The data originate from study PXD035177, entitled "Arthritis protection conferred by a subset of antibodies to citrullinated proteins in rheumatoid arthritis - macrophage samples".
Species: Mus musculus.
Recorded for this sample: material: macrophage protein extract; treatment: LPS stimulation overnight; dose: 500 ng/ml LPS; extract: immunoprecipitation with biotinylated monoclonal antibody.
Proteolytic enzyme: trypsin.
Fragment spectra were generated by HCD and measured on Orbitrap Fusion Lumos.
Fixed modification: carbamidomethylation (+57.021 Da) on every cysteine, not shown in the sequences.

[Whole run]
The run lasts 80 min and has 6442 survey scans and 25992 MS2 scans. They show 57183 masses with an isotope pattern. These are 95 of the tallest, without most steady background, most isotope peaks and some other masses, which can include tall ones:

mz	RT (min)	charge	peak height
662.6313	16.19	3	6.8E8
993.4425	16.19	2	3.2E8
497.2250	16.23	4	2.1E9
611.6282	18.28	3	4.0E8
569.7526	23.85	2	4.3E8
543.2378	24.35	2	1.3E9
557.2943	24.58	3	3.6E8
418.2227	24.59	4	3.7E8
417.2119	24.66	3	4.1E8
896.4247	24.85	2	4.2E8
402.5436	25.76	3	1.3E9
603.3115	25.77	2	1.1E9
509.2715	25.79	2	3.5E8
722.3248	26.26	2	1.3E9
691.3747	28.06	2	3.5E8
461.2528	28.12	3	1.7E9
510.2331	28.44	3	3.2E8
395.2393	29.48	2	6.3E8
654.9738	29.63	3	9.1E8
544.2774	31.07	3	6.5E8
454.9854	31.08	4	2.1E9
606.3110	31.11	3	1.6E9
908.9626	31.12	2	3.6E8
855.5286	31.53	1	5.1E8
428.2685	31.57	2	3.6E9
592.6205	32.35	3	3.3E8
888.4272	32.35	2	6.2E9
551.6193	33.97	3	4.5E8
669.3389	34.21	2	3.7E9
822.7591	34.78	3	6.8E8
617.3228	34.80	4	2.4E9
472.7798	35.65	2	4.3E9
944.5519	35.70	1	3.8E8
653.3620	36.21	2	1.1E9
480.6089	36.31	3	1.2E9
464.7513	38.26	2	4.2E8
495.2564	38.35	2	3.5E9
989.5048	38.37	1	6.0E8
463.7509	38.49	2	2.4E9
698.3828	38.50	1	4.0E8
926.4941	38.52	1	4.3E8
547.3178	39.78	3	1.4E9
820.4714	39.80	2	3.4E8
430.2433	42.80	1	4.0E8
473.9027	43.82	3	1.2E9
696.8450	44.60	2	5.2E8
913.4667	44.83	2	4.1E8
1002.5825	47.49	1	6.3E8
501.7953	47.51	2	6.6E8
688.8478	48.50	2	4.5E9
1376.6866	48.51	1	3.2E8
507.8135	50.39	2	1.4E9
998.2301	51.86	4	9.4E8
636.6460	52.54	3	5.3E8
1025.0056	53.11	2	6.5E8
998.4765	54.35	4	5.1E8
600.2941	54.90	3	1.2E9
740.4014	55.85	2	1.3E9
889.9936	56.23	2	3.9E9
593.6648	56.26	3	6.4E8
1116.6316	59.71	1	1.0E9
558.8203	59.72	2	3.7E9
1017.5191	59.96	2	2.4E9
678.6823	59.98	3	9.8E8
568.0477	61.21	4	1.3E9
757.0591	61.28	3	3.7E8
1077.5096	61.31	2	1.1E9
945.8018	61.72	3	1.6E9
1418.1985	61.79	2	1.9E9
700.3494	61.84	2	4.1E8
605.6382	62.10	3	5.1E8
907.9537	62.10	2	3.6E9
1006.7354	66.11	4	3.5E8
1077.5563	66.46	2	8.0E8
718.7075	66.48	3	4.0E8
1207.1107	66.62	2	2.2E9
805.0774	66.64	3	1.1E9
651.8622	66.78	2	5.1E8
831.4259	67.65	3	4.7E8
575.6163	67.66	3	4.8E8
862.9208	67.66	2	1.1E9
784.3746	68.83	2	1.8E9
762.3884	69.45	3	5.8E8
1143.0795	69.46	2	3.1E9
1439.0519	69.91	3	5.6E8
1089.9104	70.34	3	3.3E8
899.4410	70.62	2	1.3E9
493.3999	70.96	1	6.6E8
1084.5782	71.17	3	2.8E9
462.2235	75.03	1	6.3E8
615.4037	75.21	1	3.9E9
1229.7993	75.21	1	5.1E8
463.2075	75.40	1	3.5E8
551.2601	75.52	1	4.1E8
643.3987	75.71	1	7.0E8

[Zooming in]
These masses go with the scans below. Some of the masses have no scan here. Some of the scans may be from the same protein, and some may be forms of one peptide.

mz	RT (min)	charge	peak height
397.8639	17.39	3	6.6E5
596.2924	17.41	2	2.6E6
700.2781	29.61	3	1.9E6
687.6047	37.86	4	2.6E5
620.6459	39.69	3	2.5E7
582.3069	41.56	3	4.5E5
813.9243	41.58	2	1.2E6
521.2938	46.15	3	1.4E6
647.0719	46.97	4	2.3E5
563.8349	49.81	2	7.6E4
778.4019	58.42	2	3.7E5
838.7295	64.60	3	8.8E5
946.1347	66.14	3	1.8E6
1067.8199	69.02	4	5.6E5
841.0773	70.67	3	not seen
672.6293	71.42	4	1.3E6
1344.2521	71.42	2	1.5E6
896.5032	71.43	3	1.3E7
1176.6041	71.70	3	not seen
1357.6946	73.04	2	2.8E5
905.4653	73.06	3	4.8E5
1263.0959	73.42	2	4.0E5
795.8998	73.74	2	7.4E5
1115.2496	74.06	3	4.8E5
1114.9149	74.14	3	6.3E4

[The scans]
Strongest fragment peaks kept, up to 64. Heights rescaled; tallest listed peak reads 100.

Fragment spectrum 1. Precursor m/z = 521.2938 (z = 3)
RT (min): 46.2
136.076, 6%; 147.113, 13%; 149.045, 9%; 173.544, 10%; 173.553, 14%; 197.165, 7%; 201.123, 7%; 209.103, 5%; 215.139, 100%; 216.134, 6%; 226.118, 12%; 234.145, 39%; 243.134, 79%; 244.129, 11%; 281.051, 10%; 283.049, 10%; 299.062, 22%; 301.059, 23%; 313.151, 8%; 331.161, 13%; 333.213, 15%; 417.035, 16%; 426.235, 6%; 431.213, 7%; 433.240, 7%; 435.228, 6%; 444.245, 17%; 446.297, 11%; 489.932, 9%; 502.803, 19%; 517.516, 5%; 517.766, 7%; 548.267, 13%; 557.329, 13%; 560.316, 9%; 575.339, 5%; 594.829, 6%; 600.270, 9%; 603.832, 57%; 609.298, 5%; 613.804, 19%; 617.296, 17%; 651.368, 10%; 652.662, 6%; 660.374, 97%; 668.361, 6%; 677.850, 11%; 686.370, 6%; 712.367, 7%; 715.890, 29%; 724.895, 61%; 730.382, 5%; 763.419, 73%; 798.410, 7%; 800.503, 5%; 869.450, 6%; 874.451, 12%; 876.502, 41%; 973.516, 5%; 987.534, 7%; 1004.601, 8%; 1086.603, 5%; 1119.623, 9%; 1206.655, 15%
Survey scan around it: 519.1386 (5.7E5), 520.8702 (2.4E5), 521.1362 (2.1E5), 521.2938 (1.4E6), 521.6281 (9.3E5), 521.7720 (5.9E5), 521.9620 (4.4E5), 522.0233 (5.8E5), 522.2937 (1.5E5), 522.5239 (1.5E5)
Interpreted peaks: 215.139 is a2 | 660.374 is y12 2+ | 243.134 is b2 | 763.419 is y7 | 724.895 is y13 2+ | 603.832 is y11 2+ | 876.502 is y8 | 234.145 is y2 | 715.890 is y13-H2O 2+ | 502.803 is y9 2+ | 444.245 is internal ISDK | 333.213 is y3 | 1206.655 is y11 | 557.329 is y5-H2O | 147.113 is y1 | 331.161 is internal SDK | 446.297 is y4 | 244.129 is internal DK | 651.368 is y12-H2O 2+ | 1119.623 is y10 | 560.316 is y10 2+ | 1004.601 is y9 | 313.151 is internal SDK-H2O | 201.123 is internal IS | 987.534 is b9 | 431.213 is internal ITSE | 216.134 is y2-H2O | 594.829 is y11-H2O 2+ | 686.370 is b6 | 668.361 is b6-H2O | 575.339 is y5
Rank 1: IEISDKITSELVSK [99%]
Source protein: Cytoskeleton-associated protein 5 (Ckap5, A2AGT5)
Likely co-fragmented peptide: KLEMDLKDLEAHIDTANK, charge 4, m/z 521.77; its peaks: 433.240 is y4 | 548.267 is y5 | 617.296 is b5 | 730.382 is b6 | 798.410 is y7 | 869.450 is y8

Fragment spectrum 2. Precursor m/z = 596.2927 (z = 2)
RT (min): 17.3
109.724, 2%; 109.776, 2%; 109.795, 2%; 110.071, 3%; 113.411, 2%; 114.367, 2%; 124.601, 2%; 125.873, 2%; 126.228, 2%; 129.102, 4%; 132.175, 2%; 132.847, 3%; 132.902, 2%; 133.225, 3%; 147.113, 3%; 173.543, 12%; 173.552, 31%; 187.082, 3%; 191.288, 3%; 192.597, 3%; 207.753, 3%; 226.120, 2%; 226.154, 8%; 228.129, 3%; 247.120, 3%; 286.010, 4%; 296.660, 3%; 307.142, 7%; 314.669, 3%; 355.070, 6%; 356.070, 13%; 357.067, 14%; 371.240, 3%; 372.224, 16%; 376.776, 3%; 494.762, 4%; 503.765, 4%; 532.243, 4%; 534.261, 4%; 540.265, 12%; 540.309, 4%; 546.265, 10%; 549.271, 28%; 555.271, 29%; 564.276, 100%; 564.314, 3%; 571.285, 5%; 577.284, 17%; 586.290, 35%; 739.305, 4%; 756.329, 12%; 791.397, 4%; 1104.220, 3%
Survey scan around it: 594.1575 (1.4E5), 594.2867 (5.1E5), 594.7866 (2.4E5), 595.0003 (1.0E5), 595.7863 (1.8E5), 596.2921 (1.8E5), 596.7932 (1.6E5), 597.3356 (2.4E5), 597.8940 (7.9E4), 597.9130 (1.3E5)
Interpreted peaks: 586.290 is b6 | 549.271 is y4 | 532.243 is y4-NH3 | 129.102 is y1-H2O | 147.113 is y1
Rank 1: NVPAGFGESWK [85%]
Source protein: Uracil-DNA glycosylase (Ung, P97931)

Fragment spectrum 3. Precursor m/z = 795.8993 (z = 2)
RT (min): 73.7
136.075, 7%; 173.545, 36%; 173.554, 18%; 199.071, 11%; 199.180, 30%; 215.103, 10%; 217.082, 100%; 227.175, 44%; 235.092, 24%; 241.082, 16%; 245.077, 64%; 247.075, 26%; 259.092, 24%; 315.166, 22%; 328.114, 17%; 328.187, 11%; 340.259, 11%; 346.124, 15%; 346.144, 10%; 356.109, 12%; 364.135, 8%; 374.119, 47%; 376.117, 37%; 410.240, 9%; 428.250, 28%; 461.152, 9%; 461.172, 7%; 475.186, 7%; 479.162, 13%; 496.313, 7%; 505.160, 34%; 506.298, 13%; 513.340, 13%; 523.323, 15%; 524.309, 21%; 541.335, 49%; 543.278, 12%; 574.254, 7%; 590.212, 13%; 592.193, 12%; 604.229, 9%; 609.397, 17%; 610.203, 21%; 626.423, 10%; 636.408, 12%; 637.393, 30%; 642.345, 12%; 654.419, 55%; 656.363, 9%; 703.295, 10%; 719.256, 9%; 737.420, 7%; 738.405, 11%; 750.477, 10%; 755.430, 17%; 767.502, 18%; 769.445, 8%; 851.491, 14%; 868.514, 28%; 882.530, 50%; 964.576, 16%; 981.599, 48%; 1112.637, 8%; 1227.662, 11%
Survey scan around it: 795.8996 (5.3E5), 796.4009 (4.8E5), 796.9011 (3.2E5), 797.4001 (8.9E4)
Interpreted peaks: 217.082 is y2-H2O | 245.077 is internal DE | 654.419 is b6 | 882.530 is b8 | 541.335 is b5 | 981.599 is b9 | 374.119 is internal DEE | 227.175 is b2 | 376.117 is internal MDE | 505.160 is internal MDEE | 637.393 is b6-NH3 | 199.180 is a2 | 428.250 is internal LLSN | 247.075 is internal MD | 259.092 is internal EE | 235.092 is y2 | 315.166 is internal LSN | 610.203 is y5 | 524.309 is b5-NH3 | 767.502 is b7 | 964.576 is b9-NH3 | 241.082 is internal EE-H2O | 346.124 is y3-H2O | 523.323 is b5-H2O | 479.162 is y4 | 513.340 is a5 | 636.408 is b6-H2O | 592.193 is y5-H2O | 356.109 is internal DEE-H2O | 328.187 is internal LDV | 340.259 is b3 | 1227.662 is b11 | 346.144 is internal DVM | 626.423 is a6 | 750.477 is b7-NH3 | 215.103 is internal DV | 461.152 is y4-H2O | 364.135 is y3 | 1112.637 is b10 | 475.186 is internal VMDE | 461.172 is internal DVMD
Rank 1: ILLSNILDVMDEES [99%]
Source protein: Tyrosine-protein kinase BTK (Btk, P35991)

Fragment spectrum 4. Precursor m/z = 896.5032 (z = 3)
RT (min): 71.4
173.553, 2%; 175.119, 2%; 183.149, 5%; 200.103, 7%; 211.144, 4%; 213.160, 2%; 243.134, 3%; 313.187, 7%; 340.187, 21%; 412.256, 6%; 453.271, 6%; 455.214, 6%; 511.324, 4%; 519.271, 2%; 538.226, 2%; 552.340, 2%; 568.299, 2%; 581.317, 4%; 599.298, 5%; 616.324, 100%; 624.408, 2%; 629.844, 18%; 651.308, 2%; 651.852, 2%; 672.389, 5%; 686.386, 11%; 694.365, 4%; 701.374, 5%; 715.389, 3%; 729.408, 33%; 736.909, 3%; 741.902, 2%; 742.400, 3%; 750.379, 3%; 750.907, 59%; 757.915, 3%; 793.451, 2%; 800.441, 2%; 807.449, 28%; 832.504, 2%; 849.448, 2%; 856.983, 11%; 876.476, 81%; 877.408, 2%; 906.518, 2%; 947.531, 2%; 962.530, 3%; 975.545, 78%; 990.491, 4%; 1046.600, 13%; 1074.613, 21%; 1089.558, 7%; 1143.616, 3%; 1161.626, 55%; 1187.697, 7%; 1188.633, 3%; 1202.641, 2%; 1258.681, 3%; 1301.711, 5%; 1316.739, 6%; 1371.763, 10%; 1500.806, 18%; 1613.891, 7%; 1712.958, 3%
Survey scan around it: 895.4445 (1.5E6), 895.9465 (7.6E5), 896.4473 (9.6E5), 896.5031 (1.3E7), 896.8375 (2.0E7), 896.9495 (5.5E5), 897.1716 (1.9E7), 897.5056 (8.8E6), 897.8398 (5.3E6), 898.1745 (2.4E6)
Interpreted peaks: 616.324 is y5 | 876.476 is y7 | 975.545 is y8 | 750.907 is b14 2+ | 1161.626 is b11 | 729.408 is y6 | 807.449 is b15 2+ | 1074.613 is y9 | 340.187 is internal PIE | 629.844 is b12 2+ | 1500.806 is b14 | 1046.600 is b10 | 856.983 is b16 2+ | 686.386 is b13 2+ | 1371.763 is b13 | 313.187 is b3 | 1613.891 is b15 | 1187.697 is y10 | 200.103 is b2 | 1316.739 is y11 | 453.271 is internal PIEL | 455.214 is internal DPIE | 412.256 is b4 | 183.149 is internal PI-CO | 599.298 is y5-NH3 | 581.317 is b11 2+ | 211.144 is internal PI | 511.324 is b5 | 1258.681 is b12 | 1143.616 is b11-H2O | 1712.958 is b16 | 243.134 is internal IE | 742.400 is b14-NH3 2+ | 947.531 is b9 | 175.119 is y1 | 552.340 is internal PIELV | 624.408 is b6 | 741.902 is b14-H2O 2+ | 906.518 is b17 2+ | 213.160 is internal LV | 519.271 is y4 | 832.504 is b8
Rank 1: AQLVVIAHDVDPIELVVFLPALCR [99%]
Source protein: Large ribosomal subunit protein eL8 (Rpl7a, P12970)

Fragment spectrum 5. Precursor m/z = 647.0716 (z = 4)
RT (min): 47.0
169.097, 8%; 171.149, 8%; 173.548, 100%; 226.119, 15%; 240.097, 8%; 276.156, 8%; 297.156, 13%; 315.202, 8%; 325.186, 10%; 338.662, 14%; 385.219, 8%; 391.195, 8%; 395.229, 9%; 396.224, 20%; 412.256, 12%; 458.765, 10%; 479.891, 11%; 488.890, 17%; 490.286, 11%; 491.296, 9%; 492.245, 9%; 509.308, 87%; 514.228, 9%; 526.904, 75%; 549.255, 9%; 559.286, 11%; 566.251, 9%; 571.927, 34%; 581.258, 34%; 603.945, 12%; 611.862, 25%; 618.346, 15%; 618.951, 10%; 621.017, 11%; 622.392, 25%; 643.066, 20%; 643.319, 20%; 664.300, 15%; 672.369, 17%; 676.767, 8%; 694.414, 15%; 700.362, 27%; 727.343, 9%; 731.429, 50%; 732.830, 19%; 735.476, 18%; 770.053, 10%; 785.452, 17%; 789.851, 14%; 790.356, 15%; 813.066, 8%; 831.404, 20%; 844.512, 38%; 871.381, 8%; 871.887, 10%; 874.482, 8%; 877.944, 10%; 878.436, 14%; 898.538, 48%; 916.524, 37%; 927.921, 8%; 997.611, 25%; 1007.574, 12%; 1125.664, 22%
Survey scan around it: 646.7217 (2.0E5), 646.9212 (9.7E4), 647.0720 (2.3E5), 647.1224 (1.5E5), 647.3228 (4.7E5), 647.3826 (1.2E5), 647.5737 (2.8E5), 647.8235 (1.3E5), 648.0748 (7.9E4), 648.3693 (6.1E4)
Interpreted peaks: 526.904 is b13 3+ | 731.429 is y6 | 844.512 is y7 | 581.258 is b14 3+ | 700.362 is b6 | 831.404 is b7 | 732.830 is b12 2+ | 488.890 is b12 3+ | 672.369 is a6 | 790.356 is b13 2+ isotope | 664.300 is b11 2+ | 618.346 is y5 | 789.851 is b13 2+ | 1007.574 is y8 | 490.286 is y4 | 618.951 is b15 3+ | 877.944 is y14 2+ | 871.887 is b14 2+ isotope | 549.255 is b9 2+ | 927.921 is b15 2+ | 276.156 is y2 | 385.219 is b3 | 871.381 is b14 2+ | 391.195 is internal NYL
Rank 1: RLDESVMHETEHNYLLQTLEK [99%]
Source protein: DExD/H box helicase 60 (Ddx60, E9PZQ1)

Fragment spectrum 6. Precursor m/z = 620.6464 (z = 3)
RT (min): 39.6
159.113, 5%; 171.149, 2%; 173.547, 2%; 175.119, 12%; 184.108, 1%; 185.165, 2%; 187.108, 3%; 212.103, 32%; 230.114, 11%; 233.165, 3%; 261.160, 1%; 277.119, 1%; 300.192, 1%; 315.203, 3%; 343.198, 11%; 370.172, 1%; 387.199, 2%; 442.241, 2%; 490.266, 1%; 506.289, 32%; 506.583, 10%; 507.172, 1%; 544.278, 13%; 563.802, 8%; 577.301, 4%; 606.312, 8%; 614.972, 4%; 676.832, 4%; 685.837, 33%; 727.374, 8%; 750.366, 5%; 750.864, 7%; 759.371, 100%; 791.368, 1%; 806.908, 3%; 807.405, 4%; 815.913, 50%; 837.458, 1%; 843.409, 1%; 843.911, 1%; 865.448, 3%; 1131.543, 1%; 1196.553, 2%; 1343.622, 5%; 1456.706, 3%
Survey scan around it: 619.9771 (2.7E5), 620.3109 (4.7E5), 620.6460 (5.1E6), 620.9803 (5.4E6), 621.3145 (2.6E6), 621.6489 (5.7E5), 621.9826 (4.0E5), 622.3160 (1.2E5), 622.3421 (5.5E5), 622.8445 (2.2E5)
Interpreted peaks: 759.371 is y13 2+ | 815.913 is y14 2+ | 212.103 is b3-H2O | 544.278 is y14 3+ | 175.119 is y1 | 343.198 is b4 | 230.114 is b3 | 750.864 is y13-NH3 2+ | 750.366 is y13-H2O 2+ | 614.972 is precursor-NH3 3+ | 807.405 is y14-NH3 2+ | 806.908 is y14-H2O 2+ | 315.203 is a4 | 843.911 is b16 2+ isotope | 843.409 is b16 2+
Rank 1: GATLPHSLKSYSQDEAR [85%]

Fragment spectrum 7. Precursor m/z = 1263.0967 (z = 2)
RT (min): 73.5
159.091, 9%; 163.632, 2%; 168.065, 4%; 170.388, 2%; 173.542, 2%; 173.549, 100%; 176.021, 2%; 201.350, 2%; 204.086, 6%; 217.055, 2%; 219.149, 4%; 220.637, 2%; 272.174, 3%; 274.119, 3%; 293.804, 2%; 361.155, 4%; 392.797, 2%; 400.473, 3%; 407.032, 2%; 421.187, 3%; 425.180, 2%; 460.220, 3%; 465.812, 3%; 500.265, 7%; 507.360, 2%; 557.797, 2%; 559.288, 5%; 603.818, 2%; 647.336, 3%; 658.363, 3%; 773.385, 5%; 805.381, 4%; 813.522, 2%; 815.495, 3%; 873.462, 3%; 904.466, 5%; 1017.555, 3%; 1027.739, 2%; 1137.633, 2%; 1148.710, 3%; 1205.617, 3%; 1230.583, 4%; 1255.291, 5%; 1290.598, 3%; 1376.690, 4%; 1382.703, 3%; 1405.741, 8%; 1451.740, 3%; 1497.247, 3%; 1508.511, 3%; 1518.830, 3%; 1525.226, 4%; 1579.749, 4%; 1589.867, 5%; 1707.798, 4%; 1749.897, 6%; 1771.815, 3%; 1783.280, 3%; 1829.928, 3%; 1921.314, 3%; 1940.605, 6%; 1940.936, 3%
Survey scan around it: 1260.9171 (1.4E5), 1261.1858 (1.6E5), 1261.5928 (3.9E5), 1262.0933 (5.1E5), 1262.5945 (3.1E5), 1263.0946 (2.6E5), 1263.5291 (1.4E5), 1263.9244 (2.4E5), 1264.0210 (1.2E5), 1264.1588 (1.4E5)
Interpreted peaks: 1405.741 is y12 | 773.385 is y6 | 559.288 is y4 | 1518.830 is y13 | 658.363 is y5
Rank 1: ESESAPGDFSLSVKFGNDVQHFK [60%]
Source protein: Growth factor receptor-bound protein 2 (Grb2, Q60631), if the peptide is right

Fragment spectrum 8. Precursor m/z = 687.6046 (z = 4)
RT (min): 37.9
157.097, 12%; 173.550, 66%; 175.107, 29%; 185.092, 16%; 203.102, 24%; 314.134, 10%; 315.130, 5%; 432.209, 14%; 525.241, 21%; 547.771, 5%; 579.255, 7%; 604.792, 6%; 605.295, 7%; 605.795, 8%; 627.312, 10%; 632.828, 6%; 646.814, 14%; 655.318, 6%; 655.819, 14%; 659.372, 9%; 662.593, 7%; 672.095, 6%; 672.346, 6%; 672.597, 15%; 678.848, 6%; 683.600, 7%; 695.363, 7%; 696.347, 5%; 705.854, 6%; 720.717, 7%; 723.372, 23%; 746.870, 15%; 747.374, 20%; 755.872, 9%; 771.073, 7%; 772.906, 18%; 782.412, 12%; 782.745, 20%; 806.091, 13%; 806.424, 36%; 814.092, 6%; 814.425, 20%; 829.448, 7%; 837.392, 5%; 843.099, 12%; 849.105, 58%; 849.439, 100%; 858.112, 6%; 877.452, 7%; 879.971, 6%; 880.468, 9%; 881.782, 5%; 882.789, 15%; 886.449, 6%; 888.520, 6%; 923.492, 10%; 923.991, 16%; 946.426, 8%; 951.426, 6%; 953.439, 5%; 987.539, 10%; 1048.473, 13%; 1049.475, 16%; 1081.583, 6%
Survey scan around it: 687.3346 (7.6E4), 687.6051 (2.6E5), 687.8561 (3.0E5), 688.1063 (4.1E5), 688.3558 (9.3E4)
Interpreted peaks: no assignments
Rank 1: no peptide assigned

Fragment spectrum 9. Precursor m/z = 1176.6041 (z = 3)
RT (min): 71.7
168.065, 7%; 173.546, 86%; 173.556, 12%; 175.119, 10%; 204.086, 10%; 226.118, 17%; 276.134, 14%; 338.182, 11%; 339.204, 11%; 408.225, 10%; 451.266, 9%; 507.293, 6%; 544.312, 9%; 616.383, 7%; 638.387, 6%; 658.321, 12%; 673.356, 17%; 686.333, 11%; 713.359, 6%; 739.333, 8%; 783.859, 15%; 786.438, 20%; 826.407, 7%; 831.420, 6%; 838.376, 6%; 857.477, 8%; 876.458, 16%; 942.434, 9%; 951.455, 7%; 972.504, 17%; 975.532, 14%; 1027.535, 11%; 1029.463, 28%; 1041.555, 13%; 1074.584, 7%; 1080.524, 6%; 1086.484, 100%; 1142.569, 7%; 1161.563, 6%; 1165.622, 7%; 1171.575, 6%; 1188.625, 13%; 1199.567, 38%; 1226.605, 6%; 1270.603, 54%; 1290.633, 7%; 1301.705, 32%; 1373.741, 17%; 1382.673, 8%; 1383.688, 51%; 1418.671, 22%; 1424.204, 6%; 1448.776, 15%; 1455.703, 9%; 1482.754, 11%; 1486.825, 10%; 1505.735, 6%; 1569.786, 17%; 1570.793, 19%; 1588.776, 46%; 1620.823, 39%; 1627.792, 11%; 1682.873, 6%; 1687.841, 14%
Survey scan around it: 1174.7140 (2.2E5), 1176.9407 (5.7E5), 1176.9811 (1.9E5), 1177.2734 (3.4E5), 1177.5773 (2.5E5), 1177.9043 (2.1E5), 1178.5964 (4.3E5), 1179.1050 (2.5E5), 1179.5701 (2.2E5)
Interpreted peaks: 1086.484 is y9 | 1270.603 is y11 | 1383.688 is y12 | 1620.823 is b14 | 1199.567 is y10 | 1301.705 is b11 | 1029.463 is y8 | 1570.793 is y14 isotope | 1569.786 is y14 | 226.118 is internal PQ | 1448.776 is b12 | 1041.555 is b9 | 1188.625 is b10 | 338.182 is y2 | 1482.754 is y13 | 339.204 is internal PQL | 686.333 is b6 | 408.225 is internal FIF | 175.119 is y1 | 451.266 is y3 | 942.434 is y7 | 1682.873 is y15 | 713.359 is y5 | 638.387 is internal PQLSVI
Rank 1: SELENIKNIFIFGDPQLSVIALGSNDFDIYR [99%]
Source protein: Sphingosine-1-phosphate lyase 1 (Sgpl1, Q8R0X7)
Likely co-fragmented peptide: FQSSAVM[Oxidation]ALQEASEAYLVGLFEDTNLCAIHAK, charge 3, m/z 1177.24; its peaks: 276.134 is b2 | 838.376 is b8 | 951.455 is b9 | 1027.535 is y9 | 1418.671 is y12 | 1588.776 is y14 | 1687.841 is y15

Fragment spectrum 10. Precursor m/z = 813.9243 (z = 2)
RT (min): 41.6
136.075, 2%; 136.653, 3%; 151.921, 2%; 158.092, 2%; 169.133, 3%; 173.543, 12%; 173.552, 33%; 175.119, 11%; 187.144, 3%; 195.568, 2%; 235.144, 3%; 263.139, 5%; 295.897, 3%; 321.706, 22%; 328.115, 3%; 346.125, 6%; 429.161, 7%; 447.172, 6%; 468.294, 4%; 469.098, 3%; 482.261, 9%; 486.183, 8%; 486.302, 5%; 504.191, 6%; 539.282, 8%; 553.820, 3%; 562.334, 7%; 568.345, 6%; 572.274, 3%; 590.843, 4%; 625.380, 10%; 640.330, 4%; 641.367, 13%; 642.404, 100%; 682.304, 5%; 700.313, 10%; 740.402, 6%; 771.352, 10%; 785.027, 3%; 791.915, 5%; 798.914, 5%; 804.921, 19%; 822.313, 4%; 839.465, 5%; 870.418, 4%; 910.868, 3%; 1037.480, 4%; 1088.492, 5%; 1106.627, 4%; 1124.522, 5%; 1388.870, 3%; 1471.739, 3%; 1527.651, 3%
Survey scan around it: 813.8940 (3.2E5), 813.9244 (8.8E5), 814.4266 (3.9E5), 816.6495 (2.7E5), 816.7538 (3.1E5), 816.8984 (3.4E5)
Interpreted peaks: 642.404 is y5 | 804.921 is precursor-H2O 2+ | 641.367 is y12 2+ | 175.119 is y1 | 625.380 is y5-NH3 | 771.352 is b8 | 700.313 is b7 | 482.261 is internal PVAVD | 486.183 is b5-H2O | 429.161 is b4-H2O | 562.334 is y10 2+ | 504.191 is b5 | 447.172 is b4 | 740.402 is y6-NH3 | 346.125 is b3 | 682.304 is b7-H2O | 468.294 is internal PTLR | 1106.627 is y10-NH3 | 590.843 is y11 2+ | 870.418 is b9 | 553.820 is y10-NH3 2+ | 328.115 is b3-H2O | 158.092 is y1-NH3
Rank 1: [Acetyl]-SSETGPVAVDPTLRR [99%]
Source protein: C->U-editing enzyme APOBEC-1 (Apobec1, P51908)

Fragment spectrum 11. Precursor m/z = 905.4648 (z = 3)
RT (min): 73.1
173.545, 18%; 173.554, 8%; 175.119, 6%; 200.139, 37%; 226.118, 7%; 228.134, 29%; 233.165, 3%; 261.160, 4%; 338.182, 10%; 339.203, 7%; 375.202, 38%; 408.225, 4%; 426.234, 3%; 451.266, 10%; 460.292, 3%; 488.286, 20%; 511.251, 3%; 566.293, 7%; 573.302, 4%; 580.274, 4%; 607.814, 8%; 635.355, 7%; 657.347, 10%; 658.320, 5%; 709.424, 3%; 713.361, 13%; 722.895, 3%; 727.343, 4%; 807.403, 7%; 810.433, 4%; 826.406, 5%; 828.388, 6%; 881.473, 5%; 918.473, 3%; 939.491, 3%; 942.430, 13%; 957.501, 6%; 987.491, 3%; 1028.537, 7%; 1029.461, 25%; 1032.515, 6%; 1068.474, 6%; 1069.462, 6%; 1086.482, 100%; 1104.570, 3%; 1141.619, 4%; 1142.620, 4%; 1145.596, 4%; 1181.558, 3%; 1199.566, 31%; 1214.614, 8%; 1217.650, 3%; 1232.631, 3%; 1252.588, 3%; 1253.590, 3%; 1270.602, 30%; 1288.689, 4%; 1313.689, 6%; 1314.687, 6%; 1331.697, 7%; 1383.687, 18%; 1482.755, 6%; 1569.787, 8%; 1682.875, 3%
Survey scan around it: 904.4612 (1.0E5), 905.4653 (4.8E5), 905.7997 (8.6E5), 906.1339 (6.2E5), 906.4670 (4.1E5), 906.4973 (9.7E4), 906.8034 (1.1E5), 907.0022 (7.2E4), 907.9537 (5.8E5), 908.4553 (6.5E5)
Against scan 9, this peptide measures about 813.42 Da lighter. The peaks in common include scan 9's y8, y9, y10, y11, y12, y13, y14 and y15. Moved by the same mass: scan 9's b9 to 228.134 (b2 here), b10 to 375.202 (b3 here), b11 to 488.286 (b4 here), b12 to 635.355 (b5 here), b14 to 807.403 (b7 here).
Interpreted peaks: 1086.482 is y9 | 375.202 is b3 | 200.139 is a2 | 1199.566 is y10 | 1270.602 is y11 | 228.134 is b2 | 1029.461 is y8 | 488.286 is b4 | 1383.687 is y12 | 942.430 is y7 | 713.361 is y5 | 338.182 is y2 | 451.266 is y3 | 1569.787 is y14 | 1214.614 is b11-H2O | 566.293 is y4 | 635.355 is b5 | 339.203 is internal PQL | 226.118 is internal PQ | 1331.697 is b12 | 807.403 is b7 | 828.388 is y6 | 175.119 is y1 | 1069.462 is y9-NH3 | 1032.515 is b9 | 1314.687 is b12-H2O isotope | 1068.474 is y9-H2O | 1482.755 is y13 | 1313.689 is b12-H2O | 1145.596 is b10 | 408.225 is internal FIF | 261.160 is internal IF | 1253.590 is y11-NH3 | 1232.631 is b11 | 233.165 is internal IF-CO | 426.234 is internal PQLS | 1682.875 is y15 | 1181.558 is y10-H2O | 460.292 is a4 | 1252.588 is y11-H2O
Rank 1: NIFIFGDPQLSVIALGSNDFDIYR [99%]
Source protein: Sphingosine-1-phosphate lyase 1 (Sgpl1, Q8R0X7)

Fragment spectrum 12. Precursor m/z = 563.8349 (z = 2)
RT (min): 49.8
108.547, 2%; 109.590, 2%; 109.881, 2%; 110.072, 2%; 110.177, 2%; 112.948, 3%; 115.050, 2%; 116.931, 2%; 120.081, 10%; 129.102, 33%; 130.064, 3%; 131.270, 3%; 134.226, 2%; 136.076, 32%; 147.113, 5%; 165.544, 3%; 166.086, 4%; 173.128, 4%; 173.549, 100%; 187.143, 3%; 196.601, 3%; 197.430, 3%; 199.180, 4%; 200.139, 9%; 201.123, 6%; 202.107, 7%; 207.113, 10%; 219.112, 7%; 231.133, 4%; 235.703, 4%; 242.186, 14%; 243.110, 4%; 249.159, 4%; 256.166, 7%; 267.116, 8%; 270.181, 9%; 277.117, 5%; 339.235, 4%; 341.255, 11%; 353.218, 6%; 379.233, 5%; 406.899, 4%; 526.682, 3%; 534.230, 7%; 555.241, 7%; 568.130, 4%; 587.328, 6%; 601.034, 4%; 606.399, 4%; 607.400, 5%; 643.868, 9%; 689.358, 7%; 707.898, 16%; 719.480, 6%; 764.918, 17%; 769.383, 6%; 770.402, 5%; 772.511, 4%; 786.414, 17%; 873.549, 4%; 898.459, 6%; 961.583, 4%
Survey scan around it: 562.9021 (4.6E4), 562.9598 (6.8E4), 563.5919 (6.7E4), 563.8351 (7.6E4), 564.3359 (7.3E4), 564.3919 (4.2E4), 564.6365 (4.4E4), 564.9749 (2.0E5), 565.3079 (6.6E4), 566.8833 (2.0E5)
Interpreted peaks: 786.414 is y7 | 242.186 is b2 | 341.255 is b3 | 120.081 is F immonium | 689.358 is y6 | 719.480 is b7 | 769.383 is y7-NH3 | 277.117 is y2-NH3 | 606.399 is b6 | 961.583 is b9 | 166.086 is y1
Rank 1: LKVPPAINQF [99%]
Source protein: Large ribosomal subunit protein eL8 (Rpl7a, P12970)

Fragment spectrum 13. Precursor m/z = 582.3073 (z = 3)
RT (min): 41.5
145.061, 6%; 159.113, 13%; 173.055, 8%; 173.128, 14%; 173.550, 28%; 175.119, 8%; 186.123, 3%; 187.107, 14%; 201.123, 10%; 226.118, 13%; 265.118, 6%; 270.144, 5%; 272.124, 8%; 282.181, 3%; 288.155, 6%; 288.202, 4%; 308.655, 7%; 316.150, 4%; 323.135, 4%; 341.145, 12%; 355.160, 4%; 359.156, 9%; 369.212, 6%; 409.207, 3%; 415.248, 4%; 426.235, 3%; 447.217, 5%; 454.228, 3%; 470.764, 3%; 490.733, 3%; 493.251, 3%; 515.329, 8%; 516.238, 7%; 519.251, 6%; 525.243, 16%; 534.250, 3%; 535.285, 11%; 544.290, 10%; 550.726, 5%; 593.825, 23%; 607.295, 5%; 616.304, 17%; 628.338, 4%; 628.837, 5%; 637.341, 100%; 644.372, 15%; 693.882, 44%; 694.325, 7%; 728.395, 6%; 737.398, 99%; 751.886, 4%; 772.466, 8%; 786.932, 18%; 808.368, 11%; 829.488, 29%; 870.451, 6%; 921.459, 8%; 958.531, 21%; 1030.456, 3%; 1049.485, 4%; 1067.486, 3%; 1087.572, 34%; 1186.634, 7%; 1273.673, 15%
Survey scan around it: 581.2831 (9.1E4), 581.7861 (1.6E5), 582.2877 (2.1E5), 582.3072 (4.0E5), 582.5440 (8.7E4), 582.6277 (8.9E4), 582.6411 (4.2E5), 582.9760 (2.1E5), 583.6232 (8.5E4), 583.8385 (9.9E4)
Interpreted peaks: 637.341 is y11 2+ | 737.398 is y13 2+ | 693.882 is y12 2+ | 1087.572 is y9 | 829.488 is y7 | 593.825 is y10 2+ | 958.531 is y8 | 786.932 is y14 2+ | 1273.673 is y11 | 644.372 is y5 | 187.107 is internal VS | 173.128 is internal SI-CO | 159.113 is internal VS-CO | 341.145 is b4-H2O | 535.285 is y9-H2O 2+ | 201.123 is internal SI | 544.290 is y9 2+ | 359.156 is b4 | 175.119 is y1 | 772.466 is y6 | 272.124 is b3 | 515.329 is y4 | 173.055 is b2 | 1186.634 is y10 | 728.395 is y13-H2O 2+ | 145.061 is a2 | 288.155 is internal SIS | 270.144 is internal SIS-H2O | 628.837 is y11-H2O 2+ isotope | 628.338 is y11-H2O 2+ | 288.202 is y2 | 316.150 is internal SVE | 415.248 is y7 2+ | 470.764 is y8-H2O 2+ | 454.228 is b5-H2O | 186.123 is internal GK
Rank 1: GDVSISVEEGKENLLR [99%]
Source protein: Bifunctional glutamate/proline--tRNA ligase (Eprs1, Q8CGC7)

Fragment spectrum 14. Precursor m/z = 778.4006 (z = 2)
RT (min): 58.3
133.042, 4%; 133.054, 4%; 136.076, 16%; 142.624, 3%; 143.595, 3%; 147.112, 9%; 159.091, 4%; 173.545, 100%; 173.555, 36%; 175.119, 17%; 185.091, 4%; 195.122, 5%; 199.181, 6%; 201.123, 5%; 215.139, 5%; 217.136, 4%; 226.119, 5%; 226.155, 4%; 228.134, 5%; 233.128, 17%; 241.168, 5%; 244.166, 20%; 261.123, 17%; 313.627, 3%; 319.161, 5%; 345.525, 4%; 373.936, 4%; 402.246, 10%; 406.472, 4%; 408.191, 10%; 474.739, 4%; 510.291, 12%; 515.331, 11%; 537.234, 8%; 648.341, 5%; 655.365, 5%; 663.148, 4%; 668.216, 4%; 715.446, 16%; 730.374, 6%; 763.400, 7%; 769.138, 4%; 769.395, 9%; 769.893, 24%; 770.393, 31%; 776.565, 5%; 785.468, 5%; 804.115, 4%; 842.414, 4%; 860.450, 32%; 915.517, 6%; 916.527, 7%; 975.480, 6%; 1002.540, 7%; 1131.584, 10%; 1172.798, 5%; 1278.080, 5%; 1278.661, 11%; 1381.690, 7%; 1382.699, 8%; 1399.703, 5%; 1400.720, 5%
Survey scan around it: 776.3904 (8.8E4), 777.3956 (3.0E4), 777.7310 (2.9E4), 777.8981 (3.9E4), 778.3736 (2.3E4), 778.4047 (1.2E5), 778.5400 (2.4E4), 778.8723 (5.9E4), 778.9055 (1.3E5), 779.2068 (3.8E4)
Interpreted peaks: no assignments
Rank 1: no peptide assigned

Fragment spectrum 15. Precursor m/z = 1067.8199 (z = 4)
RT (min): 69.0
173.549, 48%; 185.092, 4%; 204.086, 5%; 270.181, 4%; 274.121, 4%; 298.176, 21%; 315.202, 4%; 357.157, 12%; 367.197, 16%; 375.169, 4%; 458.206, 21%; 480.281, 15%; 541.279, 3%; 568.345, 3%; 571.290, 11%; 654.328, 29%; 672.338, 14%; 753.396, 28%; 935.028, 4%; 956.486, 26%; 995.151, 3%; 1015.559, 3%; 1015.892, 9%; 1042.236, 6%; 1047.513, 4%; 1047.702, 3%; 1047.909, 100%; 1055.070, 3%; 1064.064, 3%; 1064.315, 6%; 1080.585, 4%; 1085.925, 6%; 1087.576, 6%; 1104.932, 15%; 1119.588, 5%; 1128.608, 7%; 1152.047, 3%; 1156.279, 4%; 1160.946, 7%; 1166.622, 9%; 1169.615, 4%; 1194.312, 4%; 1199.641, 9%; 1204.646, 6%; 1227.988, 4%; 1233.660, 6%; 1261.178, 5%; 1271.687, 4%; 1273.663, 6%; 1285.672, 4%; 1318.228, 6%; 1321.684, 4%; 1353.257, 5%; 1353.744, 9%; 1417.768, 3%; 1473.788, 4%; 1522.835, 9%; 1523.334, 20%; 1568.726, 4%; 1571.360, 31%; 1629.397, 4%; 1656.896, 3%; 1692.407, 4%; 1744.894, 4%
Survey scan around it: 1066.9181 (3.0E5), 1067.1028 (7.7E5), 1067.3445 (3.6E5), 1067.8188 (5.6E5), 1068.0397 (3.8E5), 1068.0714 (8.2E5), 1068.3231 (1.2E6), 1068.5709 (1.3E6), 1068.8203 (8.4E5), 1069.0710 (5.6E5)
Interpreted peaks: 1047.909 is y29 3+ | 1571.360 is y29 2+ | 654.328 is b6-H2O | 753.396 is b7-H2O | 956.486 is b9 | 458.206 is b4 | 298.176 is b3 | 1523.334 is y28 2+ isotope | 1104.932 is y31 3+ | 672.338 is b6 | 357.157 is internal CLT-H2O | 571.290 is b5 | 1522.835 is y28 2+ | 1166.622 is y33 3+ | 1199.641 is y34 3+ | 1015.892 is y28 3+ isotope | 1128.608 is y32 3+ | 1085.925 is y30 3+ | 1273.663 is y11 | 1087.576 is y9 | 1204.646 is y22 2+ | 1261.178 is y23 2+ | 1119.588 is y20 2+ | 185.092 is b2 | 1473.788 is y13 | 1169.615 is y10-NH3 | 270.181 is a3 | 1744.894 is y16 | 375.169 is internal CLT | 274.121 is internal LC | 1692.407 is y32 2+ | 1015.559 is y28 3+ | 1417.768 is y26 2+ | 1656.896 is y31 2+ | 1055.070 is y19 2+
Rank 1: [Acetyl]-AALCLTVNAGNPPLEALLAVEHVKGDVSISVEEGKENLLR [99%]
Source protein: Bifunctional glutamate/proline--tRNA ligase (Eprs1, Q8CGC7)

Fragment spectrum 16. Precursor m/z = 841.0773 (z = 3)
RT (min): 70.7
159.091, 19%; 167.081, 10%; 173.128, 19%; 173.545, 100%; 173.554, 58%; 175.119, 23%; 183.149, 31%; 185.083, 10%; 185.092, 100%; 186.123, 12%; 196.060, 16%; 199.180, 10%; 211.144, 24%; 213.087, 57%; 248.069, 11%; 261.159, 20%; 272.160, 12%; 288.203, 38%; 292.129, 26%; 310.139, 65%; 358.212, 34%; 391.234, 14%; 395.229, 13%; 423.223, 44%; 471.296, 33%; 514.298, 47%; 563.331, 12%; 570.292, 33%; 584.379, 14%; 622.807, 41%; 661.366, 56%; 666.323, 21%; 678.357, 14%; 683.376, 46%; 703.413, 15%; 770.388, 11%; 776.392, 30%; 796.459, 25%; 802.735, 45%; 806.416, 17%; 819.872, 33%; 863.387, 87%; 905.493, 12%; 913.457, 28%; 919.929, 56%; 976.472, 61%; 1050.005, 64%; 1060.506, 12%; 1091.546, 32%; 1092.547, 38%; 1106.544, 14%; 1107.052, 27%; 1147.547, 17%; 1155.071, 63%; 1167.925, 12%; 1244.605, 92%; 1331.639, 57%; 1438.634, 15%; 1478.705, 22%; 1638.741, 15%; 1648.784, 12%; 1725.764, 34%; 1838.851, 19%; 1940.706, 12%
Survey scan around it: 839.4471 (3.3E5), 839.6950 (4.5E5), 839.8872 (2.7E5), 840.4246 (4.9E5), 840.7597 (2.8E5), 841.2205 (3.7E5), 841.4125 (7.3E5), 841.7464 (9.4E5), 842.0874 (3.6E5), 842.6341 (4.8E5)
Interpreted peaks: 185.092 is a2 | 1244.605 is y10 | 863.387 is y14 2+ | 310.139 is b3 | 1050.005 is y17 2+ | 1155.071 is y19 2+ | 976.472 is y16 2+ | 213.087 is b2 | 1331.639 is y11 | 661.366 is y5 | 919.929 is y15 2+ | 514.298 is y4 | 683.376 is b6 | 802.735 is y20 3+ | 423.223 is b4 | 622.807 is y10 2+ | 288.203 is y2 | 358.212 is internal PLF | 1725.764 is y14 | 471.296 is internal PLFL | 819.872 is y13 2+ | 570.292 is b5 | 183.149 is internal PL-CO | 776.392 is y6 | 913.457 is y7 | 1107.052 is y18 2+ isotope | 292.129 is b3-H2O | 796.459 is b7 | 211.144 is internal PL | 175.119 is y1 | 1478.705 is y12 | 666.323 is y11 2+ | 261.159 is internal LF | 1838.851 is y15 | 1147.547 is y9 | 1638.741 is y13 | 1106.544 is y18 2+ | 584.379 is internal PLFLI | 395.229 is a4 | 248.069 is internal SC | 770.388 is y19 3+
Rank 1: DPPLFLISCFSPSFHDFPELR [99%]
Source protein: Immunity-related GTPase family M protein 3 (Igtp, Q9DCE9)

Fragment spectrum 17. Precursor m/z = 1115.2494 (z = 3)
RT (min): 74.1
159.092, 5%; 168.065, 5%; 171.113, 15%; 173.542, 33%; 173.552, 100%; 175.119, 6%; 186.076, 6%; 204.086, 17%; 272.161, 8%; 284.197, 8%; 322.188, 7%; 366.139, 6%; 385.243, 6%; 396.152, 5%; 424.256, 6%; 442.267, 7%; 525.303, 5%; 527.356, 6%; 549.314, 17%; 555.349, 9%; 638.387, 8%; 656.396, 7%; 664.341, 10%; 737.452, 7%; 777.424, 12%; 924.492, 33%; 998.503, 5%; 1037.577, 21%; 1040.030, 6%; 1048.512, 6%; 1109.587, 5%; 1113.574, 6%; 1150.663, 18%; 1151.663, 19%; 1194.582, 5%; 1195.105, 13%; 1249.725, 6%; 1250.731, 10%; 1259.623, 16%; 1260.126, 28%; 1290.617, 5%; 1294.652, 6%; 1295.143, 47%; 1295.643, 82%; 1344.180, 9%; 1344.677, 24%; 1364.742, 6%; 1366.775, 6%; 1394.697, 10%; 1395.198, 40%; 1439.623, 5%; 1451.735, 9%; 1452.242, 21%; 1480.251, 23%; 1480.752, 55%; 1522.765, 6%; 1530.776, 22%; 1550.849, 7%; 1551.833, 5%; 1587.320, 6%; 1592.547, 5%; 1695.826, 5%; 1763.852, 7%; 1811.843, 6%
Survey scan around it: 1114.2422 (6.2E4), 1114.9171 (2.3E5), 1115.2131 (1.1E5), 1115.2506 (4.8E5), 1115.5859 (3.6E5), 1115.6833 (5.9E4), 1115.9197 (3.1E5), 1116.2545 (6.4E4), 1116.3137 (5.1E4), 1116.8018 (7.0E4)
Interpreted peaks: 1295.643 is y21 2+ isotope | 1480.752 is y25 2+ isotope | 1295.143 is y21 2+ | 1395.198 is y23 2+ | 924.492 is y7 | 1260.126 is y20 2+ isotope | 1344.677 is y22 2+ | 1480.251 is y25 2+ | 1530.776 is y26 2+ | 1452.242 is y24 2+ isotope | 1037.577 is y8 | 1151.663 is y9 isotope | 1150.663 is y9 | 549.314 is y4 | 1259.623 is y20 2+ | 171.113 is b2 | 1195.105 is y19 2+ | 777.424 is y6 | 664.341 is y5 | 555.349 is b6 | 1451.735 is y24 2+ | 272.161 is internal LTG | 284.197 is b3 | 638.387 is b7-H2O | 656.396 is b7 | 442.267 is b5 | 737.452 is b8-H2O | 322.188 is y2 | 175.119 is y1 | 1364.742 is y11 | 1113.574 is y18 2+ | 385.243 is b4 | 1249.725 is y10 | 424.256 is b5-H2O | 527.356 is a6 | 1587.320 is y27 2+ | 1040.030 is y17 2+ | 1109.587 is precursor-NH3 3+
Rank 1: VALTGLTVAEYFRDQ[Deamidated]EGQDVLLFIDNIFR [55%] / VALTGLTVAEYFRDQEGQ[Deamidated]DVLLFIDNIFR [40%]
Localization is not certain.
Source protein: ATP synthase F(1) complex catalytic subunit beta, mitochondrial (Atp5f1b, P56480)

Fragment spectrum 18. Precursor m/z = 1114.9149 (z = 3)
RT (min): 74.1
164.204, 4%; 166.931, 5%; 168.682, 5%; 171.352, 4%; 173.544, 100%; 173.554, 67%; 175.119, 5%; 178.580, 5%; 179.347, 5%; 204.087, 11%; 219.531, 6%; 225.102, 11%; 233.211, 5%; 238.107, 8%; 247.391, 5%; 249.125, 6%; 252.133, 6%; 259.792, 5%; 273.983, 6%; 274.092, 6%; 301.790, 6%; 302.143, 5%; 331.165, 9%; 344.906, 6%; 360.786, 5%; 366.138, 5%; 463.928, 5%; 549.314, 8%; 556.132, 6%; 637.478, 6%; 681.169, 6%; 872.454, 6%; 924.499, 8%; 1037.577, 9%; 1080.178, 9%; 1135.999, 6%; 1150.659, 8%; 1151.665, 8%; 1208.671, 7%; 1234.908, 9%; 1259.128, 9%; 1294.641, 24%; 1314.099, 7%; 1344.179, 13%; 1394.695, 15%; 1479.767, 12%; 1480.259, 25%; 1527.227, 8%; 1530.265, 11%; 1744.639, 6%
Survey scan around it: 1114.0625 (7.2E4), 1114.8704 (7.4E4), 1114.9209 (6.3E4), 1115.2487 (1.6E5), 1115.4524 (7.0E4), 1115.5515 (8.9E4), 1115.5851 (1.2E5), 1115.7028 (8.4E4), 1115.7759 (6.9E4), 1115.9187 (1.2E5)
Interpreted peaks: 1480.259 is y25 2+ isotope | 1294.641 is y21 2+ | 1394.695 is y23 2+ | 1344.179 is y22 2+ | 1479.767 is y25 2+ | 1530.265 is y26 2+ | 1259.128 is y20 2+ | 1037.577 is y8 | 924.499 is y7 | 1151.665 is y9 isotope | 549.314 is y4 | 1150.659 is y9 | 175.119 is y1
Rank 1: VALTGLTVAEYFRDQEGQDVLLFIDNIFR [90%]
Source protein: ATP synthase F(1) complex catalytic subunit beta, mitochondrial (Atp5f1b, P56480)

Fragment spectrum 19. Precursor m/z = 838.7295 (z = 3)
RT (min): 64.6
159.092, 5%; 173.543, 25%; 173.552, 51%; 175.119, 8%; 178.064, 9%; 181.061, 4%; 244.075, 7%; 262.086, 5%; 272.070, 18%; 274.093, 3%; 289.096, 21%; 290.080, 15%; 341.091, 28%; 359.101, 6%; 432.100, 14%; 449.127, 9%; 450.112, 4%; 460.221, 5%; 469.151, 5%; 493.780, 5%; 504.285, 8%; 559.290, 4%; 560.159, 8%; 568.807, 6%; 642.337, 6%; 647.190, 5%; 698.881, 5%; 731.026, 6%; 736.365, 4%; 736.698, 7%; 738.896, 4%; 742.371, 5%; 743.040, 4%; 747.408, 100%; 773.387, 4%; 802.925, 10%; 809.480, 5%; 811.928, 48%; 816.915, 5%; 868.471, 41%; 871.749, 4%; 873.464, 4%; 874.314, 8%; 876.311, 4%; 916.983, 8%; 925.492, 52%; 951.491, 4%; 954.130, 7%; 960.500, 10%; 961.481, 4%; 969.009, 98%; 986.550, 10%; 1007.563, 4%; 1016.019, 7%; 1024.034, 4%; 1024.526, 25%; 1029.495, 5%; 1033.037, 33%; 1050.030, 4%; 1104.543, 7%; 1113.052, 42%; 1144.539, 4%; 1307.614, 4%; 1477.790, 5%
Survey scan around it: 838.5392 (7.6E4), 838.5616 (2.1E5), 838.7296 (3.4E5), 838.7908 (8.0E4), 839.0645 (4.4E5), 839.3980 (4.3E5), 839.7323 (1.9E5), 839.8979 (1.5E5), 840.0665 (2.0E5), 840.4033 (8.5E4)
Interpreted peaks: 747.408 is y12 2+ | 969.009 is y16 2+ | 925.492 is y15 2+ | 811.928 is y13 2+ | 1113.052 is y18 2+ | 868.471 is y14 2+ | 1033.037 is y17 2+ | 1024.526 is y17-NH3 2+ | 289.096 is internal CQ | 272.070 is b2-H2O | 290.080 is b2 | 432.100 is b3-H2O | 960.500 is y16-NH3 2+ | 802.925 is y13-H2O 2+ | 449.127 is internal CCQ | 504.285 is y8 2+ | 916.983 is y15-NH3 2+ | 560.159 is b4-H2O | 175.119 is y1 | 874.314 is b7-H2O | 1104.543 is y18-NH3 2+ | 568.807 is y9 2+ | 642.337 is y10 2+ | 262.086 is a2 | 647.190 is b5-H2O | 698.881 is y11 2+ | 742.371 is y18 3+ | 1024.034 is y17-H2O 2+ | 450.112 is b3 | 738.896 is y12-NH3 2+ | 1007.563 is y8
Rank 1: ECCQSNLEPLFEGYIETLRR [99%]

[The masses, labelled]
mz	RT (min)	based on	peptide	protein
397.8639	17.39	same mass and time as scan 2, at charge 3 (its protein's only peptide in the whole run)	NVPAGFGESWK	Ung (rests on one peptide)
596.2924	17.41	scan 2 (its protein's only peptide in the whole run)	NVPAGFGESWK	Ung (rests on one peptide)
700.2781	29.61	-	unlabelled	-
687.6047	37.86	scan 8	unlabelled	-
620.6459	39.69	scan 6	GATLPHSLKSYSQDEAR	-
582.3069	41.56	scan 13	GDVSISVEEGKENLLR	Eprs1
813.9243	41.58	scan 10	[Acetyl]-SSETGPVAVDPTLRR	Apobec1
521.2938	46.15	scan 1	IEISDKITSELVSK	Ckap5
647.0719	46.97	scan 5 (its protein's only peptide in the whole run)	RLDESVMHETEHNYLLQTLEK	Ddx60 (rests on one peptide)
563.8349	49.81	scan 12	LKVPPAINQF	Rpl7a
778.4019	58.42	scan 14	unlabelled	-
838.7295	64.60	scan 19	ECCQSNLEPLFEGYIETLRR	-
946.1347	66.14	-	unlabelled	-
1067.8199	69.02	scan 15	[Acetyl]-AALCLTVNAGNPPLEALLAVEHVKGDVSISVEEGKENLLR	Eprs1
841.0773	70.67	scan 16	DPPLFLISCFSPSFHDFPELR	Igtp
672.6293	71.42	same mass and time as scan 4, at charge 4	AQLVVIAHDVDPIELVVFLPALCR	Rpl7a
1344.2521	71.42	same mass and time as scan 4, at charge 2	AQLVVIAHDVDPIELVVFLPALCR	Rpl7a
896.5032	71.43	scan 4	AQLVVIAHDVDPIELVVFLPALCR	Rpl7a
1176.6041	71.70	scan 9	SELENIKNIFIFGDPQLSVIALGSNDFDIYR	Sgpl1
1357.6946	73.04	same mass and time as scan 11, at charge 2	NIFIFGDPQLSVIALGSNDFDIYR	Sgpl1
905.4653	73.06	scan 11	NIFIFGDPQLSVIALGSNDFDIYR	Sgpl1
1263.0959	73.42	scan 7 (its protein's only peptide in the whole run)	ESESAPGDFSLSVKFGNDVQHFK (uncertain)	Grb2, if the peptide is right (rests on one peptide)
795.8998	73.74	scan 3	ILLSNILDVMDEES	Btk
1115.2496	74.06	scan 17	VALTGLTVAEYFRDQ[Deamidated]EGQDVLLFIDNIFR (site uncertain)	Atp5f1b
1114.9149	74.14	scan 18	VALTGLTVAEYFRDQEGQDVLLFIDNIFR	Atp5f1b

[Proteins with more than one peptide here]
- Scans 4 and 12: 2 peptides of Large ribosomal subunit protein eL8 (Rpl7a, P12970). These scans cover residues 74-83 and 152-175 of its 266 residues.
- Scans 9 and 11: 2 peptides of Sphingosine-1-phosphate lyase 1 (Sgpl1, Q8R0X7). These scans cover residues 432-462 of its 568 residues.
- Scans 13 and 15: 2 peptides of Bifunctional glutamate/proline--tRNA ligase (Eprs1, Q8CGC7). These scans cover residues 2-41 of its 1512 residues.